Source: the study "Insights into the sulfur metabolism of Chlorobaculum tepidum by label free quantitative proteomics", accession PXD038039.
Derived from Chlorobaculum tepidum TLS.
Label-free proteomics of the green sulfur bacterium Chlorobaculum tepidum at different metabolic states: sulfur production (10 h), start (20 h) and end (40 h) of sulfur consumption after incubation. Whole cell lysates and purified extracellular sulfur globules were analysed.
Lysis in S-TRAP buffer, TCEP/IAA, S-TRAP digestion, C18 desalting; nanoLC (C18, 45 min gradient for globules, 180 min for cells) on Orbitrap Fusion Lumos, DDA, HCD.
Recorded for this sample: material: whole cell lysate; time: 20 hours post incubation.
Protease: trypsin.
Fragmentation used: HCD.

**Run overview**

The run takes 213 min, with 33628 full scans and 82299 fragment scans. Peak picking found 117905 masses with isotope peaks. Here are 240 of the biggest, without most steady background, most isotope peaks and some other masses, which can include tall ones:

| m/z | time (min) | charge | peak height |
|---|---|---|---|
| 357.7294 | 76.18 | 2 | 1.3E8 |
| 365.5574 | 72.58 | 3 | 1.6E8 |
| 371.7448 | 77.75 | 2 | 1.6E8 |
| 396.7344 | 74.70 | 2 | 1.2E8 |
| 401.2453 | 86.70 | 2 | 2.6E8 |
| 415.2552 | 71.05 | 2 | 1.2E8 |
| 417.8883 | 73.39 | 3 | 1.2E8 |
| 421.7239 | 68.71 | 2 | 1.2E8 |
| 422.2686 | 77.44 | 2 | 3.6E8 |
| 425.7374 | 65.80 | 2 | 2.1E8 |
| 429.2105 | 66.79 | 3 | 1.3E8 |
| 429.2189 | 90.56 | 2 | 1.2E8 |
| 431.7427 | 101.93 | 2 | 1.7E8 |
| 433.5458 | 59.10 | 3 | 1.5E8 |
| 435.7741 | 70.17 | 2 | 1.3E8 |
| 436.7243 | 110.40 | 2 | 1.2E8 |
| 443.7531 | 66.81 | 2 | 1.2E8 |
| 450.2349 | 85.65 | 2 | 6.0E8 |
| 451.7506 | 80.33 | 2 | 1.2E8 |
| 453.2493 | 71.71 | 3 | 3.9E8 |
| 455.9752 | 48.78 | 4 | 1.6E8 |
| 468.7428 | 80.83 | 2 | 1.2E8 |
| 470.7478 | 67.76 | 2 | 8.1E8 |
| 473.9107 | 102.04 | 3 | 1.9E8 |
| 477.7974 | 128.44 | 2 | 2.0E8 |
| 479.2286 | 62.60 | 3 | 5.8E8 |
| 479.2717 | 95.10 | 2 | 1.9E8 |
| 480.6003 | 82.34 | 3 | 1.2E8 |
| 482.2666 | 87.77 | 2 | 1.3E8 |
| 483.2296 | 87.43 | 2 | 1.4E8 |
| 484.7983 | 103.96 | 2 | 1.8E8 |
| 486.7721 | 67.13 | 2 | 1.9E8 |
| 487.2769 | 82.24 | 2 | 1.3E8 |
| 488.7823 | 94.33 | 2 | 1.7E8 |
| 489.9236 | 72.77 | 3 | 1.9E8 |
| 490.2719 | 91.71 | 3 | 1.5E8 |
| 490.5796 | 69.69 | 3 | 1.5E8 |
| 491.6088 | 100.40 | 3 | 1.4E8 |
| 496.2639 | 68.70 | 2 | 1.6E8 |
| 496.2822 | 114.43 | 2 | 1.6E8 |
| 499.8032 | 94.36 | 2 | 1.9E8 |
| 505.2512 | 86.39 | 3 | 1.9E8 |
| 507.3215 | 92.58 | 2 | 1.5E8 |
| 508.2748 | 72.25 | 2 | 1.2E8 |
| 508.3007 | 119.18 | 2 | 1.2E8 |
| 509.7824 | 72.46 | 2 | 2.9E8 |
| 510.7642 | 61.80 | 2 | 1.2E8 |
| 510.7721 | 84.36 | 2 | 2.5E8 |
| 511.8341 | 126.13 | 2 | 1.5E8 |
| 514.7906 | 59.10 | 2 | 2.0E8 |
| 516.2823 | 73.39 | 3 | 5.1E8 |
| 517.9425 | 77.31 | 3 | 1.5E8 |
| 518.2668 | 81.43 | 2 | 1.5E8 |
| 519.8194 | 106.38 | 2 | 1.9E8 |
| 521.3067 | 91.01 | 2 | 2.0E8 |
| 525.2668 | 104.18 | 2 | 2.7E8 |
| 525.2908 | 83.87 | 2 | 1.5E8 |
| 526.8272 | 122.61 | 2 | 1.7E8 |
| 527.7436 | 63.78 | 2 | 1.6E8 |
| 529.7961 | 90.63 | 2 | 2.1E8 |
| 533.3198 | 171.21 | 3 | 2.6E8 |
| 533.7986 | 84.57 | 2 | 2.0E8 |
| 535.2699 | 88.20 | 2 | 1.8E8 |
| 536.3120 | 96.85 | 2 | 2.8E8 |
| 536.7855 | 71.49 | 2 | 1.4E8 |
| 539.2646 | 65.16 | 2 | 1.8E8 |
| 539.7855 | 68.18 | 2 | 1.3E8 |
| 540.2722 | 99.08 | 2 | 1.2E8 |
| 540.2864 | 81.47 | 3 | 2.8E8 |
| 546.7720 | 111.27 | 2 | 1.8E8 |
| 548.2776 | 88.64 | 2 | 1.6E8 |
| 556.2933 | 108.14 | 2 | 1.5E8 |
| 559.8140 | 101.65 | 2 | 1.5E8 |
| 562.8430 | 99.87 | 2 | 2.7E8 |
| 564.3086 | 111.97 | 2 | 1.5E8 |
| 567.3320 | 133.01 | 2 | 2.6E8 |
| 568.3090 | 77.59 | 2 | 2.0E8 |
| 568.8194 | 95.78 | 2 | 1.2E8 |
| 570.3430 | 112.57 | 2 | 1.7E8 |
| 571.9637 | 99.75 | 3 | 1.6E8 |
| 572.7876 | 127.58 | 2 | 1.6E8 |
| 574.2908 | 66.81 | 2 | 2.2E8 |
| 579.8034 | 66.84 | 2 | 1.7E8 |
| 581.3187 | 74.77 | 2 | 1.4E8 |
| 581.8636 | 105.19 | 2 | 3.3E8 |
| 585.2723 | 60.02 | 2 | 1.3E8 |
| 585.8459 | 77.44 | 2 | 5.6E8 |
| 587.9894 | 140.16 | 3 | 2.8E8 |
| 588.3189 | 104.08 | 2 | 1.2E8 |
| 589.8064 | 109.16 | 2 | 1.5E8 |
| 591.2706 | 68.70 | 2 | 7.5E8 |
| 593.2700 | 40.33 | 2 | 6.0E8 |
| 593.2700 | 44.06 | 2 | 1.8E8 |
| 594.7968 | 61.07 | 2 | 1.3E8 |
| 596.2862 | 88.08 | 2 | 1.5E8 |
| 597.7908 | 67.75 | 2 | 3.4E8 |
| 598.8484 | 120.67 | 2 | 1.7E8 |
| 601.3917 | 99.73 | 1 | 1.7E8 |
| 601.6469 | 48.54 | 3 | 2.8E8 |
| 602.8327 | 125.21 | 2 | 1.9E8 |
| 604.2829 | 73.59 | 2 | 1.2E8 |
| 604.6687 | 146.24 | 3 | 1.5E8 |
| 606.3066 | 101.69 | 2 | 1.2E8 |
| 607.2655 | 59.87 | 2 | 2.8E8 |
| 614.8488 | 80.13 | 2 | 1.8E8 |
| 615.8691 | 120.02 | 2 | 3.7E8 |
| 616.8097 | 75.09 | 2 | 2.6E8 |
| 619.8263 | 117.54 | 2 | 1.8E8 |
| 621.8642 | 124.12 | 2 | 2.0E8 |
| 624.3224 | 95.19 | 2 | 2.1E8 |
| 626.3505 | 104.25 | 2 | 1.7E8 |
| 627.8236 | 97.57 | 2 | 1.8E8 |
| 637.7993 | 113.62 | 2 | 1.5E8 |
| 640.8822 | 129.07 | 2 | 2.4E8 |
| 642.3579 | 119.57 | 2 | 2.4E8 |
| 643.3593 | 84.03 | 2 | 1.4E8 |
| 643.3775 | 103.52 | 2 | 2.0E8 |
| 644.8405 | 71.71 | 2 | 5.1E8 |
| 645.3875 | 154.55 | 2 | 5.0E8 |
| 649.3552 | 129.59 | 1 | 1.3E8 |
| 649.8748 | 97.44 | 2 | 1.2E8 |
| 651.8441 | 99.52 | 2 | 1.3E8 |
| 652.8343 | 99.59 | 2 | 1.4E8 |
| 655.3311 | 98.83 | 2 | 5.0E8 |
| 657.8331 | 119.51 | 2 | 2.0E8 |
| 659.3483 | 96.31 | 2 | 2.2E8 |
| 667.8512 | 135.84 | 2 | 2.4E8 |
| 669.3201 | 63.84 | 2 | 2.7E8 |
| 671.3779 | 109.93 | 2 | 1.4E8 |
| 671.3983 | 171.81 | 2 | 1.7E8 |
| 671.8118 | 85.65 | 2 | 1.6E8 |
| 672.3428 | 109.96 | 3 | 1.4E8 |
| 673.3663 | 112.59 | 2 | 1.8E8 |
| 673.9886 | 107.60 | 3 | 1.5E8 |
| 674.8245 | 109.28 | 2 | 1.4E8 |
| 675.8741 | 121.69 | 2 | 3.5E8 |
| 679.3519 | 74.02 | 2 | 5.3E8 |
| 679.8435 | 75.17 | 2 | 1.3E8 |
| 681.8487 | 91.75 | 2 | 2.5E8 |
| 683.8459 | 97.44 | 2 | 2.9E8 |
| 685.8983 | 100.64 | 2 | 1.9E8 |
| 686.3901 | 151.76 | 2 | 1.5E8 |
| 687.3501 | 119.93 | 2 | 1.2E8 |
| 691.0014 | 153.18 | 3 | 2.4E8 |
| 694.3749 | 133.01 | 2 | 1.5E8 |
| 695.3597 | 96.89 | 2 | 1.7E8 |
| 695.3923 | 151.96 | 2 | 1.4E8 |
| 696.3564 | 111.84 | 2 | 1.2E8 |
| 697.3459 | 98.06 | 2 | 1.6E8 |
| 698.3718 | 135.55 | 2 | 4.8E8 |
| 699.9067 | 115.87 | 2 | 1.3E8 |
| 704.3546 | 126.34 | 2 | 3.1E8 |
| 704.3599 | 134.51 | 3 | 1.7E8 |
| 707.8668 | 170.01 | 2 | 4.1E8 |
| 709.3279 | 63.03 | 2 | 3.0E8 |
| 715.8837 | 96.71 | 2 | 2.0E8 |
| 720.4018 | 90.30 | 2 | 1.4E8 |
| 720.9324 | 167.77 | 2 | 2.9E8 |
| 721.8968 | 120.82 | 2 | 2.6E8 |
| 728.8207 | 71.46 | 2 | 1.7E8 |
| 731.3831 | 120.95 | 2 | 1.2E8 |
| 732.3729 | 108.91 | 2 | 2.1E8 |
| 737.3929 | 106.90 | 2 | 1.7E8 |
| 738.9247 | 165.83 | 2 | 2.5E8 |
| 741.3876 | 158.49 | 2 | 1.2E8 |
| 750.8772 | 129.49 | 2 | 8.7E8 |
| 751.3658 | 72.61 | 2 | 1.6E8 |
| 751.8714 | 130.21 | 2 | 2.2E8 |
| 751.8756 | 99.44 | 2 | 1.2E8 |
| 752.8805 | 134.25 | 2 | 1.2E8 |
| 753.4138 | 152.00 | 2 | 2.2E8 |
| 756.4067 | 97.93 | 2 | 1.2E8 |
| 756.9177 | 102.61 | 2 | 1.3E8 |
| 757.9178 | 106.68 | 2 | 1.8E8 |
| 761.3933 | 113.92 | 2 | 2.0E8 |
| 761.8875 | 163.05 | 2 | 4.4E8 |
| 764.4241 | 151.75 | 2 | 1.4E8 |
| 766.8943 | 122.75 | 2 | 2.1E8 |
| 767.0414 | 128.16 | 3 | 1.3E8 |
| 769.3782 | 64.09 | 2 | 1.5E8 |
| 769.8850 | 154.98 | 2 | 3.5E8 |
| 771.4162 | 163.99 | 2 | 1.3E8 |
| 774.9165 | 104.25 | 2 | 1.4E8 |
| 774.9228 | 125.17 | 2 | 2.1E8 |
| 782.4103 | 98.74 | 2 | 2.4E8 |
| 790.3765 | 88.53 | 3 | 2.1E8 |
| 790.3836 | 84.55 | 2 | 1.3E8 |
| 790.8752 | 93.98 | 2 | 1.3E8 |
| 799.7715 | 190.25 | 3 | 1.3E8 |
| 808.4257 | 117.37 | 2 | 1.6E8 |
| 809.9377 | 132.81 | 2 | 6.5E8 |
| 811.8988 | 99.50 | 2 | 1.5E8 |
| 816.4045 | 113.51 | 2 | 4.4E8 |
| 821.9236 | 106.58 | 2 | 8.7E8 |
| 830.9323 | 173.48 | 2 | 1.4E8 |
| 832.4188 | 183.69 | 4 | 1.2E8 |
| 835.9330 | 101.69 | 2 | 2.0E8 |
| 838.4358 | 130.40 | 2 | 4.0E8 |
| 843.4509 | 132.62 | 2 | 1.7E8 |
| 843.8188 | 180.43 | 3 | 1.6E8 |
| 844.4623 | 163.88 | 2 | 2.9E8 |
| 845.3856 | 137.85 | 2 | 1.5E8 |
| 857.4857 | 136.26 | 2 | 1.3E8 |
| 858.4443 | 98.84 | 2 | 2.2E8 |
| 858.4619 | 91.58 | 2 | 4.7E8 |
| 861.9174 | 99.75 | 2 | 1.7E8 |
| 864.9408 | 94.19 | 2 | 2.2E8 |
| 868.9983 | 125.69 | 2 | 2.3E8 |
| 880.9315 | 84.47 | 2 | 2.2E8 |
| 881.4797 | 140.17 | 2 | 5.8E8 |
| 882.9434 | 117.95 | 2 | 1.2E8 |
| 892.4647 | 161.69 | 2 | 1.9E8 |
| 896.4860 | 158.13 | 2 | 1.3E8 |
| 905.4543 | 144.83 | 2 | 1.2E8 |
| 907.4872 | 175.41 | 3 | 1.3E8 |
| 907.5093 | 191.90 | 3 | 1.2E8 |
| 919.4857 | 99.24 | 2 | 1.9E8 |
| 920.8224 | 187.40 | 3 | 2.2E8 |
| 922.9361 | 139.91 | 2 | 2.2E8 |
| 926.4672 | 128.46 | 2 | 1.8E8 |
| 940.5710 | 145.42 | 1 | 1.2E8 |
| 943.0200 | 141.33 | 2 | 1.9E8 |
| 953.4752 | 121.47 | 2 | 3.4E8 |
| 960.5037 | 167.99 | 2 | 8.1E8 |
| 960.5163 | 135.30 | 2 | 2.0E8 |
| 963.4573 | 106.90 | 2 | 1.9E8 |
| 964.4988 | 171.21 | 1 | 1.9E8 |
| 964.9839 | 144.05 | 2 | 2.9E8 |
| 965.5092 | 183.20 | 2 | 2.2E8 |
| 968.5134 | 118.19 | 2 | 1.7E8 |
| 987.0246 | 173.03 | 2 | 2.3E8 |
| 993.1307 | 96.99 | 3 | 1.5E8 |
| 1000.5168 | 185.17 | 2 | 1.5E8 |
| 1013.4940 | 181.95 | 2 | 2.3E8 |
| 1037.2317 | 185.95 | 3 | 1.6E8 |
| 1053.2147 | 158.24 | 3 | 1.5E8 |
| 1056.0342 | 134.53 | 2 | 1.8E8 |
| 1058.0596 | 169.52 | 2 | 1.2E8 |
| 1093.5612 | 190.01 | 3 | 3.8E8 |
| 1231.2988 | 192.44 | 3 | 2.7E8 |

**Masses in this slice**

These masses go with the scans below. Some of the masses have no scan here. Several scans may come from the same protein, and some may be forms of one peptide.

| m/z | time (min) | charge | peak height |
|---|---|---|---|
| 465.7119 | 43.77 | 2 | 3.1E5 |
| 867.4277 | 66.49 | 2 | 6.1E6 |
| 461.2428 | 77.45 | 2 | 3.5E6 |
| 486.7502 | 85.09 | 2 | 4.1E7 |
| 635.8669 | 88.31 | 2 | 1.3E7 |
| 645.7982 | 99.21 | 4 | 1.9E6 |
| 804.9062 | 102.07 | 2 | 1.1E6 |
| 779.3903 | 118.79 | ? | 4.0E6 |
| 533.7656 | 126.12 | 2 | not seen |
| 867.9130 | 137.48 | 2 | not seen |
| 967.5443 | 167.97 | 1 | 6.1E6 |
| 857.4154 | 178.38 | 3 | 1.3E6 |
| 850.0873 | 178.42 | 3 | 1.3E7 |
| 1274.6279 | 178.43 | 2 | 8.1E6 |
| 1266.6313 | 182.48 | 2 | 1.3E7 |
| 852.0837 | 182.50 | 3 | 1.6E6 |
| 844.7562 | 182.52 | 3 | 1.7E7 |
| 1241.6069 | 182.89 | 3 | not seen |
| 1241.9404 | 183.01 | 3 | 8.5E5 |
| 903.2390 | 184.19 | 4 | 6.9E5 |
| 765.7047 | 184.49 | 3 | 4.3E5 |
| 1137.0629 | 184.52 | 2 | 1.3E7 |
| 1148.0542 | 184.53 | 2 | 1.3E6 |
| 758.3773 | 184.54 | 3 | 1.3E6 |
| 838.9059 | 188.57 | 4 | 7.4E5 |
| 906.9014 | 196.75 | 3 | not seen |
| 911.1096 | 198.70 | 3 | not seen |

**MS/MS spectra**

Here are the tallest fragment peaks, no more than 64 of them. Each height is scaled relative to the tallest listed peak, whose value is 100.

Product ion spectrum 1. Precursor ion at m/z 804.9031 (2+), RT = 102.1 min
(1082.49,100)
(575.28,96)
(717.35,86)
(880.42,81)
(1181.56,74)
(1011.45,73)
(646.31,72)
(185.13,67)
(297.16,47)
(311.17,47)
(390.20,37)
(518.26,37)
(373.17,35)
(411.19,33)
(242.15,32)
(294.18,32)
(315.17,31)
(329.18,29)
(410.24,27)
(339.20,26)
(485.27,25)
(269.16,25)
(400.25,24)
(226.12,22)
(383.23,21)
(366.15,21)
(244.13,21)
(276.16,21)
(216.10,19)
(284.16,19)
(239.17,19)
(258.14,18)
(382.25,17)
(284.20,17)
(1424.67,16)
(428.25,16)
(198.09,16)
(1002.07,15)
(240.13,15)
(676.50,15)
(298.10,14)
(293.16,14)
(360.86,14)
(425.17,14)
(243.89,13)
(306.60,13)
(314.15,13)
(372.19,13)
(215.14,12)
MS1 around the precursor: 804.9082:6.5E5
Marked peaks:
ion	m/z
y11	1082.49
y6	575.28
y8	717.35
y9	880.42
y12	1181.56
y10	1011.45
y7	646.31
b2	185.13
b4-H2O	311.17
y3	390.20
y5	518.26
y3-NH3	373.17
b3	242.15
internal-AGSV	315.17
b4	329.18
b5-H2O	410.24
a5	400.25
internal-GSV-H2O	226.12
internal-AMY	366.15
internal-GSV	244.13
y2	276.16
internal-AGS	216.10
y2-H2O	258.14
y15	1424.67
b5	428.25
internal-AGS-H2O	198.09
y3-H2O	372.19
Suggested sequence: LAGSVVAMYAAGGANEK
ID confidence: 99%
Other possibilities: none found

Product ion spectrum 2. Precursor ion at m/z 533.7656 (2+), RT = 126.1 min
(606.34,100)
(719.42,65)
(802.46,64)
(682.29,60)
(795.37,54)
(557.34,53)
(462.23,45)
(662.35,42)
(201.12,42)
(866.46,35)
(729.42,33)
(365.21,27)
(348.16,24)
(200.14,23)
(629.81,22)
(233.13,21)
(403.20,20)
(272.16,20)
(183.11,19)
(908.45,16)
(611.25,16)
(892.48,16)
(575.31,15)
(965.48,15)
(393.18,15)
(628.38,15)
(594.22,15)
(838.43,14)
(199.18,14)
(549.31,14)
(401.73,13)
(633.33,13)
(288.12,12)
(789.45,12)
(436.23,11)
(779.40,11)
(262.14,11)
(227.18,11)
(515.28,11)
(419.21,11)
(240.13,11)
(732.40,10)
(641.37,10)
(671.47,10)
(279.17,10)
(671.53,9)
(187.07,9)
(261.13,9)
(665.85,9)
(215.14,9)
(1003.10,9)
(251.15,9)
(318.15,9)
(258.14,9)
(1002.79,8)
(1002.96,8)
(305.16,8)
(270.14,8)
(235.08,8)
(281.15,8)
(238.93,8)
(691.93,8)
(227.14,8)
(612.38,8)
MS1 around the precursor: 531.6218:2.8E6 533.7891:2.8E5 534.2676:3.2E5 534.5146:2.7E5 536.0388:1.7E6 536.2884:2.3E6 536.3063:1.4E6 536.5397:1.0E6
Marked peaks: no ion series assigned
Suggested sequence: not identified
Part of the spectrum fits: SIM[Oxidation]IGLNFR (2+, m/z 533.79): b2 201.12, b3 348.16, y3 436.23, y4 549.31, y5 606.34, y6 719.42, y7 866.46

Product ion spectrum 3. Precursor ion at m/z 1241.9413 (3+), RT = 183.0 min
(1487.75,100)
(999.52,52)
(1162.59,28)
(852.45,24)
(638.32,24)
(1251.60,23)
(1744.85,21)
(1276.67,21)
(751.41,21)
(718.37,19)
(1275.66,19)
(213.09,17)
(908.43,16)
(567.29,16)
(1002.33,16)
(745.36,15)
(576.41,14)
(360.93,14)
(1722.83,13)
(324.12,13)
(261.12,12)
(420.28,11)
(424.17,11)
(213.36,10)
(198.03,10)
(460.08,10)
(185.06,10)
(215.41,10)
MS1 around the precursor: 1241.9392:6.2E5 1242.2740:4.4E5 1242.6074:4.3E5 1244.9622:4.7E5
Marked peaks:
ion	m/z
y12	1487.75
y8	999.52
y9	1162.59
y7	852.45
y5	638.32
b10	1251.60
y14	1744.85
y10+i	1276.67
y6	751.41
b12²⁺	718.37
y10	1275.66
internal-PD	213.09
b7	908.43
y4	567.29
b6	745.36
internal-YP	261.12
Suggested sequence: AYPYIHYLETLAAQSGAEQEPDLYFTLAQTYR at M+1
ID confidence: 90%
Other possibilities: none found

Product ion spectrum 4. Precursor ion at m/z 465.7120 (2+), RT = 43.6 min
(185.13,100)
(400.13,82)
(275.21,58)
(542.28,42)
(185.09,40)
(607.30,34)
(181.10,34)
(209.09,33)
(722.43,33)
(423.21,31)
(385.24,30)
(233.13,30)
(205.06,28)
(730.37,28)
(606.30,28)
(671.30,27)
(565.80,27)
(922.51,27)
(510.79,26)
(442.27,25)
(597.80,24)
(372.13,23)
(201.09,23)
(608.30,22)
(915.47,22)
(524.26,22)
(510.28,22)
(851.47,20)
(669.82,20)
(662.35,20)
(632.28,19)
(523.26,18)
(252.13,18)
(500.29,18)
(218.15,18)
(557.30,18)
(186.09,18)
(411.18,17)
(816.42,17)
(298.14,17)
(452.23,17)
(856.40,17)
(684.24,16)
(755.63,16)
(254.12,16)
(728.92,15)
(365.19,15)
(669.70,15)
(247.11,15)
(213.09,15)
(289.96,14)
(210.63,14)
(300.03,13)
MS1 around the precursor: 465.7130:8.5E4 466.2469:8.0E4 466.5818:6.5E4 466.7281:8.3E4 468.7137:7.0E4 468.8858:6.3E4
Marked peaks:
ion	m/z
a2	233.13
y5-CH4SO	606.30
y4	523.26
y3	452.23
Suggested sequence: M[Oxidation]LM[Oxidation]ANYR
ID confidence: 90%
Other possibilities: none found

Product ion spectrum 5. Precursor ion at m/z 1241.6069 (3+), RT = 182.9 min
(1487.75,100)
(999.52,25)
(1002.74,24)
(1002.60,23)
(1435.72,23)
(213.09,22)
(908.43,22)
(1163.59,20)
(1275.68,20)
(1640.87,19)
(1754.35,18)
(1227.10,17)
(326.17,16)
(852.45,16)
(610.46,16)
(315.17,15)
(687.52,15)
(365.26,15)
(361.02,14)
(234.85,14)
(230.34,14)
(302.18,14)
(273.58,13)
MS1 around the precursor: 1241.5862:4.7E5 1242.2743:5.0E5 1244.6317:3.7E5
Marked peaks:
ion	m/z
y12	1487.75
y8	999.52
b12	1435.72
internal-PD	213.09
b7	908.43
y10	1275.68
internal-PDL	326.17
y7	852.45
Suggested sequence: AYPYIHYLETLAAQSGAEQEPDLYFTLAQTYR
ID confidence: 60%
Other possibilities: other (40%)

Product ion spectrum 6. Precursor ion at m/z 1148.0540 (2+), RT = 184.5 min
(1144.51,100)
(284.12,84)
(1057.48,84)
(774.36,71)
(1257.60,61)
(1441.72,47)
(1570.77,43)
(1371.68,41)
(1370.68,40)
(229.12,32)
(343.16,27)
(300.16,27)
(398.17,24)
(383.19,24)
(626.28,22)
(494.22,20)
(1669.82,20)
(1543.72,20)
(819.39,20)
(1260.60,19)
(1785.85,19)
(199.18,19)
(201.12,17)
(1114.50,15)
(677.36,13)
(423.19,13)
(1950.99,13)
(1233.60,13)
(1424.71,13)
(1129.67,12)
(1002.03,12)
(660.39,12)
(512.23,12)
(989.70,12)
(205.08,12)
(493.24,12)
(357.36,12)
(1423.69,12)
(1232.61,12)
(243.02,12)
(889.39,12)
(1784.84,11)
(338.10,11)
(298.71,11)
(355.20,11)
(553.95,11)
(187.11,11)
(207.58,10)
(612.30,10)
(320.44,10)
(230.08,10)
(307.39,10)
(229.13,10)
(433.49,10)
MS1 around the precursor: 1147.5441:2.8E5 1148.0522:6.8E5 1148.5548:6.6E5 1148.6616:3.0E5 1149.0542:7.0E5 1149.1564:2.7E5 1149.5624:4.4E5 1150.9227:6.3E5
Marked peaks:
ion	m/z
y11	1144.51
internal-PAD	284.12
y10	1057.48
y12	1257.60
y14	1441.72
y15	1570.77
y13+i	1371.68
y13	1370.68
b2	229.12
b3	343.16
y3-H2O	300.16
internal-DNPA	398.17
internal-PADV	383.19
b6	626.28
b5-NH3	494.22
y16	1669.82
b15	1543.72
y17+i	1785.85
a2	201.12
b4-NH3	423.19
y14-H2O+i	1424.71
internal-PADVE	512.23
y2	205.08
b5-H2O	493.24
y14-H2O	1423.69
y8	889.39
y17	1784.84
internal-DN	230.08
Suggested sequence: LDNPADVEALLSPADYSALIGE, carrying a sodium ion in place of a proton (+21.982 Da) at an undetermined site
ID confidence: 90%
Other possibilities: none found

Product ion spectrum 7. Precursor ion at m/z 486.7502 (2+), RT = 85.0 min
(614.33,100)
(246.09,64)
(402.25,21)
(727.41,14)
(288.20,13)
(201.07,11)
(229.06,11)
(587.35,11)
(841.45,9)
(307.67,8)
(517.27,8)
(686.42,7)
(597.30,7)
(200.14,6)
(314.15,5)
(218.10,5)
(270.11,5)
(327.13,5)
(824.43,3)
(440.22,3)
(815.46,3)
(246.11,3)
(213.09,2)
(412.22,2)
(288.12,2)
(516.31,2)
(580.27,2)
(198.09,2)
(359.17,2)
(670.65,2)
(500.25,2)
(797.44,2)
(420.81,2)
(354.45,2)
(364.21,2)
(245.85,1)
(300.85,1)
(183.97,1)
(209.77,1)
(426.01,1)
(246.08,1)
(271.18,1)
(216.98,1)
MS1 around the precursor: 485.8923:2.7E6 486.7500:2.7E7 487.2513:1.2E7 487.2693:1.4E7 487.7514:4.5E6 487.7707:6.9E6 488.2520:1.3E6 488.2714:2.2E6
Marked peaks:
ion	m/z
y5	614.33
b2	246.09
y3	402.25
y6	727.41
y2	288.20
b2-NH3	229.06
y7	841.45
y5²⁺	307.67
y4	517.27
y5-NH3	597.30
a2	218.10
internal-PDN	327.13
y7-NH3	824.43
internal-NIPD	440.22
internal-PD	213.09
b3	359.17
y4-NH3	500.25
y6²⁺	364.21
y2-NH3	271.18
Suggested sequence: MNIPDNLR
ID confidence: 99%
Other possibilities: none found
Likely also present: ASEVALDLR (2+, m/z 487.27): b3 288.12, y4 516.31, y5 587.35, y6 686.42, y7 815.46

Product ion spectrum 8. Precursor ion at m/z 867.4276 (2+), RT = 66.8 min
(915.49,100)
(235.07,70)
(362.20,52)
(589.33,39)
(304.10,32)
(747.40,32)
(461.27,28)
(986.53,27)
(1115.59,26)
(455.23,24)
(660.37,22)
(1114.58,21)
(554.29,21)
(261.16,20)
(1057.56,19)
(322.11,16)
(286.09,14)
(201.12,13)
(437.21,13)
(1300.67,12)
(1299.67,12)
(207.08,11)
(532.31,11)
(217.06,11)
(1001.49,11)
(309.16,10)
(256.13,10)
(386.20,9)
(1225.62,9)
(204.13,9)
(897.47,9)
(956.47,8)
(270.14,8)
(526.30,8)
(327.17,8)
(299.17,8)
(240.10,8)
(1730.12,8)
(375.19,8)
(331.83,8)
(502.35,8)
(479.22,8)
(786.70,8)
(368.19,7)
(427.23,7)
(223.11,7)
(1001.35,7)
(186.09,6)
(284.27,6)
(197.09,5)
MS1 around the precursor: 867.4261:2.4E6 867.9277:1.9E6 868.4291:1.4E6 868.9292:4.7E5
Marked peaks: no ion series assigned
Suggested sequence: unidentified

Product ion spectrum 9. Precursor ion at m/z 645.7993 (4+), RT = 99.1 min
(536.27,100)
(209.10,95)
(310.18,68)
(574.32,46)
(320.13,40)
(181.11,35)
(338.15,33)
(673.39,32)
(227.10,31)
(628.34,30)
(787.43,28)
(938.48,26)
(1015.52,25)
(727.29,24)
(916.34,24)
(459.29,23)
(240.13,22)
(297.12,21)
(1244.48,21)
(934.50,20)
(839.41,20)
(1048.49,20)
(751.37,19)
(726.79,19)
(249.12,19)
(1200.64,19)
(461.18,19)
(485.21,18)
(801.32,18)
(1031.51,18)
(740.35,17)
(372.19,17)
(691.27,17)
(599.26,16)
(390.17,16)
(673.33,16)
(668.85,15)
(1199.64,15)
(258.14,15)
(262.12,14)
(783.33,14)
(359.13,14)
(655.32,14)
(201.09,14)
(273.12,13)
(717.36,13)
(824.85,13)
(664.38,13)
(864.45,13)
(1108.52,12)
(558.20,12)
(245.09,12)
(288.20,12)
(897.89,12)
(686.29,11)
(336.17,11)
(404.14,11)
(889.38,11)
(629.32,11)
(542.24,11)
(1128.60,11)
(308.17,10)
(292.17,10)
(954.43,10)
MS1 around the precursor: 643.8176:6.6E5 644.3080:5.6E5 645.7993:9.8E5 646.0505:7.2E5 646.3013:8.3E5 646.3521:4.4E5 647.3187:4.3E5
Marked peaks:
ion	m/z
y4	536.27
b2	209.10
y2	310.18
b3-H2O	320.13
a2	181.11
b3	338.15
internal-PE	227.10
y8	1015.52
b14²⁺+i	727.29
b9	916.34
b12	1244.48
y19²⁺	1048.49
b14²⁺	726.79
y10+i	1200.64
b13³⁺	461.18
b4	485.21
b8	801.32
b13²⁺	691.27
b6	599.26
internal-PEY	390.17
y5	673.33
y11²⁺	668.85
y10	1199.64
internal-FGG	262.12
b15²⁺	783.33
y5-H2O	655.32
internal-AE	201.09
b16-H2O²⁺	824.85
b17²⁺	897.89
b7	686.29
b17-NH3²⁺	889.38
b5	542.24
y9	1128.60
y2-H2O	292.17
b18²⁺	954.43
Suggested sequence: HAEFGGSDDQAEHAITQLHPEYK
ID confidence: 99%
Other possibilities: none found

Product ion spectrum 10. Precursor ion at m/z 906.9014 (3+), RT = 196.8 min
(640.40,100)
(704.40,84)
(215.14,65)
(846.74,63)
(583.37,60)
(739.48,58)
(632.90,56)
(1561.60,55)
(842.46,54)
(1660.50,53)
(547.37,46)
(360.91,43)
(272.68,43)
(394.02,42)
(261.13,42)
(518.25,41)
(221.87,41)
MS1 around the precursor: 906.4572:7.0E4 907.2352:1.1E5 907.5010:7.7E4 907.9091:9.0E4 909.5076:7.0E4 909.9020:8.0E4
Marked peaks:
ion	m/z
y6-CH4SO	640.40
y6	704.40
b11²⁺	583.37
b12²⁺	632.90
Suggested sequence: SNLLVKNLLLGVLVIALAAVPLM[Oxidation]SLK
ID confidence: 60%
Other possibilities: other (40%)

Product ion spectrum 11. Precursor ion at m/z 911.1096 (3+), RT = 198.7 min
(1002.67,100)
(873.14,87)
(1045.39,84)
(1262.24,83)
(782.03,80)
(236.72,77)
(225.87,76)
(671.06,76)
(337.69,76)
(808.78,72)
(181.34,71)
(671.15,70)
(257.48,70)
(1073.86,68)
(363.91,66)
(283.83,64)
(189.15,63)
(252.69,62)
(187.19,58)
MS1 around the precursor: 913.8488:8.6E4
Marked peaks: no ion series assigned
Suggested sequence: not identified

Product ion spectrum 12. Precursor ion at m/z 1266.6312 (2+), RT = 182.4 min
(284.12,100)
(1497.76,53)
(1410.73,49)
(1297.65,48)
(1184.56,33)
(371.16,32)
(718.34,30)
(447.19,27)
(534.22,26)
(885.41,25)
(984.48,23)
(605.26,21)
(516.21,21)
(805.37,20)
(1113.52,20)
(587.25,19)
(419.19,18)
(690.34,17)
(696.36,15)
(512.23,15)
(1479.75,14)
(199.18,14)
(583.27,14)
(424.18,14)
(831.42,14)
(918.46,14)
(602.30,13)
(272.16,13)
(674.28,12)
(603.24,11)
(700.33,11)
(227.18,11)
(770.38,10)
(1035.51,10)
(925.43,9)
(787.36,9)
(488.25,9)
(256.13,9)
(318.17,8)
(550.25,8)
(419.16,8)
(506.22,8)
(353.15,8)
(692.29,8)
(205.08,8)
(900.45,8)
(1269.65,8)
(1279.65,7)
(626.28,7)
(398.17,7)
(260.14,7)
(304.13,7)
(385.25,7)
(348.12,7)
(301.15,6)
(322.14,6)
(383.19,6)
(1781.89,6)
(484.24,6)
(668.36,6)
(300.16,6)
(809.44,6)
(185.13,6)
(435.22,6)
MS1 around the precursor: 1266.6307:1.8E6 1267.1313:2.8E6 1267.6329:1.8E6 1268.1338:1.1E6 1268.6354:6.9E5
Marked peaks:
ion	m/z
internal-PAD	284.12
b14	1497.76
b13	1410.73
b12	1297.65
b11	1184.56
internal-SPAD	371.16
internal-PADY	447.19
internal-PADYS	534.22
b8	885.41
b9	984.48
internal-PADYSA	605.26
b10	1113.52
internal-PADVE	512.23
b14-H2O	1479.75
internal-PADVEA	583.27
b5	602.30
internal-SAL	272.16
b7	770.38
y10	1035.51
b4	488.25
internal-SPA	256.13
y3	318.17
y2	205.08
a12	1269.65
internal-DNPA	398.17
b2	260.14
internal-YSA-H2O	304.13
internal-ALLS	385.25
internal-YSA	322.14
internal-PADV	383.19
y3-H2O	300.16
internal-YSAL	435.22
Suggested sequence: MKLDNPADVEALLSPADYSALIGE
ID confidence: 99%
Other possibilities: none found

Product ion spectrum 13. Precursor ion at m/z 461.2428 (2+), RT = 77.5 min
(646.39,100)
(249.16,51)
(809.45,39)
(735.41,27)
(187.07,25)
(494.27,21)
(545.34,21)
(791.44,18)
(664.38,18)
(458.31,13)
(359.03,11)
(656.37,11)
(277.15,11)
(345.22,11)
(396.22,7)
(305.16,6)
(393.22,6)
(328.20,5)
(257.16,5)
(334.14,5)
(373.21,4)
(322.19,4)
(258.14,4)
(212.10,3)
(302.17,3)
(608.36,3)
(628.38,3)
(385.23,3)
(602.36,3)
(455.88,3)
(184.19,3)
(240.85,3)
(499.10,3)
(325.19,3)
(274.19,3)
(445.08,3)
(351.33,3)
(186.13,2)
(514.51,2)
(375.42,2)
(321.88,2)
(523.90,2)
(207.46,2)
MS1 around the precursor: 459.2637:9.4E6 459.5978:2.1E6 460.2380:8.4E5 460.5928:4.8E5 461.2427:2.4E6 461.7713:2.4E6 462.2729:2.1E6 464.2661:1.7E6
Marked peaks:
ion	m/z
y7	735.41
b2	187.07
y4	494.27
y6	664.38
y2-NH3	305.16
y3	393.22
y2	322.19
Suggested sequence: GEAGLTAFR
ID confidence: 99%
Other possibilities: none found
Likely also present: IYTSIAVR (2+, m/z 461.77): y2 274.19, b2 277.15, y3 345.22, y4 458.31, y5 545.34, y6 646.39, y7 809.45

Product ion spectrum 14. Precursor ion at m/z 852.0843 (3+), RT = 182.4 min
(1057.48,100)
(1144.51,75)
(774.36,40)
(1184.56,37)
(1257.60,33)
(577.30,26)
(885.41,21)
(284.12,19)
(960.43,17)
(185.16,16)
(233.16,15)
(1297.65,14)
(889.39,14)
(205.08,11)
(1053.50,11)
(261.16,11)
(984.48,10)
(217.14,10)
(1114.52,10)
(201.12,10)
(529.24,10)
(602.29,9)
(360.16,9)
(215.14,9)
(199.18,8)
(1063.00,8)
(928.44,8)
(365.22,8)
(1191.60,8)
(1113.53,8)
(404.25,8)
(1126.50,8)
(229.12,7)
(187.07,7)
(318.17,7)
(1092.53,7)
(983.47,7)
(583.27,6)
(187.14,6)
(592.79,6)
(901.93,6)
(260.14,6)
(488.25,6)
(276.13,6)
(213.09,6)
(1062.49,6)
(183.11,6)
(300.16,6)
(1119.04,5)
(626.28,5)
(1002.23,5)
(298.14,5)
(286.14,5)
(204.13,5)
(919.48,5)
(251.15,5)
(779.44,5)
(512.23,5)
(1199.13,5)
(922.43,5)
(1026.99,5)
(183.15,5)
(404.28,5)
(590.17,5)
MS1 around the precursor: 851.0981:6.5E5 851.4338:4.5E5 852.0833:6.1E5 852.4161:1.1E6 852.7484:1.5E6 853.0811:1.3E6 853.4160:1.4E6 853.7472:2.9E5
Compared with scan 12, the neutral mass is about 21.98 Da heavier. Shared peaks include that scan's b5, b8, b9, b10, b11, b12, y2 and y3. Moved by the same mass: that scan's y10 to 1057.48.
Marked peaks:
ion	m/z
y10	1057.48
y11	1144.51
b11	1184.56
y12	1257.60
b8	885.41
internal-PAD	284.12
y9	960.43
b12	1297.65
y8	889.39
y2	205.08
b20-H2O²⁺	1053.50
b9	984.48
internal-LS	201.12
b5	602.29
b20²⁺+i	1063.00
b10	1113.53
y11-H2O	1126.50
internal-LD	229.12
y2-H2O	187.07
y3	318.17
internal-PADVEA	583.27
b11²⁺	592.79
b17²⁺	901.93
b2	260.14
b4	488.25
b20²⁺	1062.49
internal-LS-H2O	183.11
y3-H2O	300.16
b21²⁺	1119.04
internal-ADV	286.14
internal-PADVE	512.23
b19²⁺	1026.99
Suggested sequence: MKLDNPADVEALLSPADYSALIGE with a sodium ion in place of a proton (+21.982 Da) (unlocalised)
ID confidence: 90%
Other possibilities: none found

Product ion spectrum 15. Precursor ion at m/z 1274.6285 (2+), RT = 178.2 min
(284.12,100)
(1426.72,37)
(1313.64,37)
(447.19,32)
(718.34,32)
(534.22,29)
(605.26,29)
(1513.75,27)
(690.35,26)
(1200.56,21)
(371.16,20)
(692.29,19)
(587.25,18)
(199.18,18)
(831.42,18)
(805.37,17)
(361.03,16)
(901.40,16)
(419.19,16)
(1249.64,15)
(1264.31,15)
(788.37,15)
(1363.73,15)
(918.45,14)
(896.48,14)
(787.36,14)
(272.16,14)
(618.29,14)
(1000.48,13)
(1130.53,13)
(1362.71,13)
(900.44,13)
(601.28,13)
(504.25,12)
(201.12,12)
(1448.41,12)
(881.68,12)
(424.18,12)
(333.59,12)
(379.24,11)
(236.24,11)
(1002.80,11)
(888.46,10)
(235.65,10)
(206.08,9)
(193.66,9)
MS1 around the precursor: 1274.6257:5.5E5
Relative to scan 12, this peptide measures about 15.99 Da heavier. Shifted by that mass: that scan's b4 to 504.25, b5 to 618.29, b8 to 901.40, b9 to 1000.48, b11 to 1200.56.
Marked peaks:
ion	m/z
internal-PAD	284.12
b13	1426.72
b12	1313.64
internal-PADY	447.19
internal-PADYS	534.22
internal-PADYSA	605.26
b14	1513.75
b11	1200.56
internal-SPAD	371.16
b8	901.40
b12-CH4SO	1249.64
internal-SAL	272.16
b5	618.29
b9	1000.48
b4	504.25
Suggested sequence: M[Oxidation]KLDNPADVEALLSPADYSALIGE
ID confidence: 90%
Other possibilities: none found

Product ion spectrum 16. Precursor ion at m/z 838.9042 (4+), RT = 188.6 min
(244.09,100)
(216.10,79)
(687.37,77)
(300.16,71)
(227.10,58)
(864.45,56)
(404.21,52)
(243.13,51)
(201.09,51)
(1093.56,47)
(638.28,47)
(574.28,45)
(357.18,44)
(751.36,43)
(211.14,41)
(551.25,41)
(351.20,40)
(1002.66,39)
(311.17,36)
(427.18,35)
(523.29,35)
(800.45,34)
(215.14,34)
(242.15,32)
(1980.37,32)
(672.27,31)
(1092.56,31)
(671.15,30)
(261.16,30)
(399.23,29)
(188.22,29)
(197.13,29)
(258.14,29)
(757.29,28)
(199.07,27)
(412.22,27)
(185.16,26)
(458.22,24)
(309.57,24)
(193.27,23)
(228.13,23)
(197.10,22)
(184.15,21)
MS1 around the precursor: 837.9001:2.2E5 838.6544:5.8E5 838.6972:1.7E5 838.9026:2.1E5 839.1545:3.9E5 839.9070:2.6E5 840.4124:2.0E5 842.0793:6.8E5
Marked peaks: no ion series assigned
Suggested sequence: unknown

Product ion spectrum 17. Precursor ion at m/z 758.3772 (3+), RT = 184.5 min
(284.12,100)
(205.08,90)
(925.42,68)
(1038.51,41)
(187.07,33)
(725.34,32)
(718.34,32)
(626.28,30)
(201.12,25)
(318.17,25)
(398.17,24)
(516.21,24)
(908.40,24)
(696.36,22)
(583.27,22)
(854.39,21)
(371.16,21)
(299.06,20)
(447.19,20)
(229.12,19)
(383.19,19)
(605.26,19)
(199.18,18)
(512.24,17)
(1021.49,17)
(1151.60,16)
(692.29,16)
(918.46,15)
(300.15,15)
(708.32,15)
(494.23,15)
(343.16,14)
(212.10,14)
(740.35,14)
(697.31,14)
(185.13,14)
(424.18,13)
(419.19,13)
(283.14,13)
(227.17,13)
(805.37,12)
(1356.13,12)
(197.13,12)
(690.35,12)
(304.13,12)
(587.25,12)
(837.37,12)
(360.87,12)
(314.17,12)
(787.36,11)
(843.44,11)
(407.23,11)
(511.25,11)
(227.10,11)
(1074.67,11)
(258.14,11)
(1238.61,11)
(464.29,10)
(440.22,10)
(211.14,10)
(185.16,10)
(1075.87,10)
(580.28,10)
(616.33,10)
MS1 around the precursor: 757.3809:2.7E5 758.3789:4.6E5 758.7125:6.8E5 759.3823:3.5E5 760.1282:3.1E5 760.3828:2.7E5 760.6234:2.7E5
Relative to scan 6, this peptide measures about 21.98 Da lighter. Recurring here: scan 6's b2, b3, b6 and y2.
Marked peaks:
ion	m/z
internal-PAD	284.12
y2	205.08
b9	925.42
b10	1038.51
y2-H2O	187.07
b7	725.34
b6	626.28
a2	201.12
y3	318.17
internal-DNPA	398.17
b9-NH3	908.40
internal-PADVEA	583.27
b8	854.39
internal-SPAD	371.16
internal-PADY	447.19
b2	229.12
internal-PADV	383.19
internal-PADYSA	605.26
internal-LL-CO	199.18
internal-PADVE	512.24
b10-NH3	1021.49
b11	1151.60
y3-H2O	300.15
b7-NH3	708.32
b5-NH3	494.23
b3	343.16
internal-NP	212.10
internal-AL	185.13
internal-NPA	283.14
internal-LL	227.17
b8-NH3	837.37
internal-EAL	314.17
b5	511.25
b4	440.22
Suggested sequence: LDNPADVEALLSPADYSALIGE
ID confidence: 99%
Other possibilities: none found

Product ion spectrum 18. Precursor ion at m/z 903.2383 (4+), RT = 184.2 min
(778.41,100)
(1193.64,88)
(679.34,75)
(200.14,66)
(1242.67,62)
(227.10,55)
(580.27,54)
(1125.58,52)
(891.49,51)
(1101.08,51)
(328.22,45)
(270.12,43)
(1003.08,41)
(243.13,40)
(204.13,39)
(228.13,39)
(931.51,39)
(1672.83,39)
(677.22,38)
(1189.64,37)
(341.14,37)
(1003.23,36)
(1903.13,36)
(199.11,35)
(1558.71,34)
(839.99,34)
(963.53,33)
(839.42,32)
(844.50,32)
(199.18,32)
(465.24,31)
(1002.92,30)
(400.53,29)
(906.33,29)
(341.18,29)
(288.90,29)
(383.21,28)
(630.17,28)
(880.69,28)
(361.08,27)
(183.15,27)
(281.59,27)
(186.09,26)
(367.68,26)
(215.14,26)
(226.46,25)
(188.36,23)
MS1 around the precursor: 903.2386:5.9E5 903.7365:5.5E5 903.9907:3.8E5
Marked peaks:
ion	m/z
y7	778.41
y6	679.34
b22²⁺	1242.67
y5	580.27
y10	1125.58
y8	891.49
b19²⁺	1101.08
b2-H2O	270.12
y2	204.13
internal-PQD	341.14
y4	465.24
b3-H2O	383.21
Suggested sequence: WTLKPALTYQGQGFLRPQDIAVYAIVVDNFGK at M+1
ID confidence: 90%
Other possibilities: none found

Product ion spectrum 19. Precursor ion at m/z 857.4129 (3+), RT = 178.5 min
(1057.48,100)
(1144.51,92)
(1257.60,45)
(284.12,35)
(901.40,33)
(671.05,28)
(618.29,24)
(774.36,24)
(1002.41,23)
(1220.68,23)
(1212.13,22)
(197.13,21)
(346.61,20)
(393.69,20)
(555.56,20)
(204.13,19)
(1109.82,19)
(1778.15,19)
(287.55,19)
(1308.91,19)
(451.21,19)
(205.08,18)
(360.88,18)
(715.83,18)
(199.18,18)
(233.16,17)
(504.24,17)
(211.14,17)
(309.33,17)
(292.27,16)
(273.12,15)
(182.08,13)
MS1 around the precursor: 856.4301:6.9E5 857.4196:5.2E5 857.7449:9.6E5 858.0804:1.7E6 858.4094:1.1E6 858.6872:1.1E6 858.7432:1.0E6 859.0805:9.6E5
Marked peaks:
ion	m/z
y10	1057.48
y11	1144.51
y12	1257.60
internal-PAD	284.12
b8	901.40
b5	618.29
y7	774.36
b7²⁺	393.69
b8²⁺	451.21
b4	504.24
Suggested sequence: M[Oxidation]KLDNPADVEALLSPADYSALIGE with a sodium ion in place of a proton (+21.982 Da); the site is not settled
ID confidence: 40%
Other possibilities: other (60%)

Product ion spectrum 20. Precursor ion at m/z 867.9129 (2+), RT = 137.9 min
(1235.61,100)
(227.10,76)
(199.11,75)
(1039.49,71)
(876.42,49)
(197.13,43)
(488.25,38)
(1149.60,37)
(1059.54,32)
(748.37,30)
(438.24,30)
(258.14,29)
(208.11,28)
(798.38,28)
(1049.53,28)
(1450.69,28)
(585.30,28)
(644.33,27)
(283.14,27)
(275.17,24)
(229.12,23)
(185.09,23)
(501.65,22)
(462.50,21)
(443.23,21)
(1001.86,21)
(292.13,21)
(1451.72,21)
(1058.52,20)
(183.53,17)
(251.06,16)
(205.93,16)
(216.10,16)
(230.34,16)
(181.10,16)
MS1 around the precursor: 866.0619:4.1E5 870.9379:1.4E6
Marked peaks:
ion	m/z
y9	1235.61
y7	1039.49
y6	876.42
internal-PVYQ	488.25
y5	748.37
y3	438.24
y2-NH3	258.14
internal-PVYQYF	798.38
y4	585.30
y2	275.17
Suggested sequence: WSPEPVYQYFYQK
ID confidence: 99%
Other possibilities: none found

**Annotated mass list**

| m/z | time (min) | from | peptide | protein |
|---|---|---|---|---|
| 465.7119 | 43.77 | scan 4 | M[Oxidation]LM[Oxidation]ANYR | DUF2723 domain-containing protein (Q8KAY9) |
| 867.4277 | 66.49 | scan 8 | unlabelled | - |
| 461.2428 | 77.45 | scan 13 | GEAGLTAFR | ABC transporter, ATP-binding protein (Q8KDU1) |
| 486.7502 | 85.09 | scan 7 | MNIPDNLR | gcvH |
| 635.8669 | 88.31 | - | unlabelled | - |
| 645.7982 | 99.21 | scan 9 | HAEFGGSDDQAEHAITQLHPEYK | cbiN |
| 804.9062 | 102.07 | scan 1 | LAGSVVAMYAAGGANEK | DUF2723 domain-containing protein (Q8KAY9) |
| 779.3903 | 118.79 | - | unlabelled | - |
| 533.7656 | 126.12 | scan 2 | unlabelled | - |
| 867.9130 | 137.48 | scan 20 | WSPEPVYQYFYQK | DUF2723 domain-containing protein (Q8KAY9) |
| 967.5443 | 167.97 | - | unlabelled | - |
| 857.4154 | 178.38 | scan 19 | M[Oxidation]KLDNPADVEALLSPADYSALIGE + a sodium ion in place of a proton (+21.982 Da) (site open) (only a guess) | gcvH, if the peptide is right |
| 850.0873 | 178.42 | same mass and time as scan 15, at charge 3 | M[Oxidation]KLDNPADVEALLSPADYSALIGE | gcvH |
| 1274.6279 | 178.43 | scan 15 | M[Oxidation]KLDNPADVEALLSPADYSALIGE | gcvH |
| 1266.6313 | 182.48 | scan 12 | MKLDNPADVEALLSPADYSALIGE | gcvH |
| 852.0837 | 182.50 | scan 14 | MKLDNPADVEALLSPADYSALIGE plus a sodium ion in place of a proton (+21.982 Da), site not determined | gcvH |
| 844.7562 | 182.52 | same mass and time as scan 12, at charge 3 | MKLDNPADVEALLSPADYSALIGE | gcvH |
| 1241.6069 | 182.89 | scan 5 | AYPYIHYLETLAAQSGAEQEPDLYFTLAQTYR (uncertain) | DUF2723 domain-containing protein (Q8KAY9), if the peptide is right |
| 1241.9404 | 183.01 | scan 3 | AYPYIHYLETLAAQSGAEQEPDLYFTLAQTYR at M+1 | DUF2723 domain-containing protein (Q8KAY9) |
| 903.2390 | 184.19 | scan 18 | WTLKPALTYQGQGFLRPQDIAVYAIVVDNFGK at M+1 | DUF2723 domain-containing protein (Q8KAY9) |
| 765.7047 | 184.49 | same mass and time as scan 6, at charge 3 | LDNPADVEALLSPADYSALIGE plus a sodium ion in place of a proton (+21.982 Da), site not determined | gcvH |
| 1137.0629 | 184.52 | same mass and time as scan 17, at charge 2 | LDNPADVEALLSPADYSALIGE | gcvH |
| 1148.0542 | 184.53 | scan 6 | LDNPADVEALLSPADYSALIGE plus a sodium ion in place of a proton (+21.982 Da), site not determined | gcvH |
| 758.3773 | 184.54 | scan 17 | LDNPADVEALLSPADYSALIGE | gcvH |
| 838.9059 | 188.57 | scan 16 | unlabelled | - |
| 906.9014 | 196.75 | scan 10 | SNLLVKNLLLGVLVIALAAVPLM[Oxidation]SLK (uncertain) | cbiN, if the peptide is right |
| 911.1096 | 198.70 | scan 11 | unlabelled | - |

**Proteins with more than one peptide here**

- Scans 1, 3, 4, 18 and 20: 5 peptides of DUF2723 domain-containing protein (CT2009, Q8KAY9). These scans cover residues 338-350, 500-506, 639-670 and 807-855 of its 886 residues. Scan 5 may belong here too.
- Scans 6, 7, 12, 14, 15 and 17: 3 peptides of Glycine cleavage system H protein (gcvH, Q8KC04). These scans cover residues 1-8 and 104-127 of its 127 residues. Scan 19 may belong here too.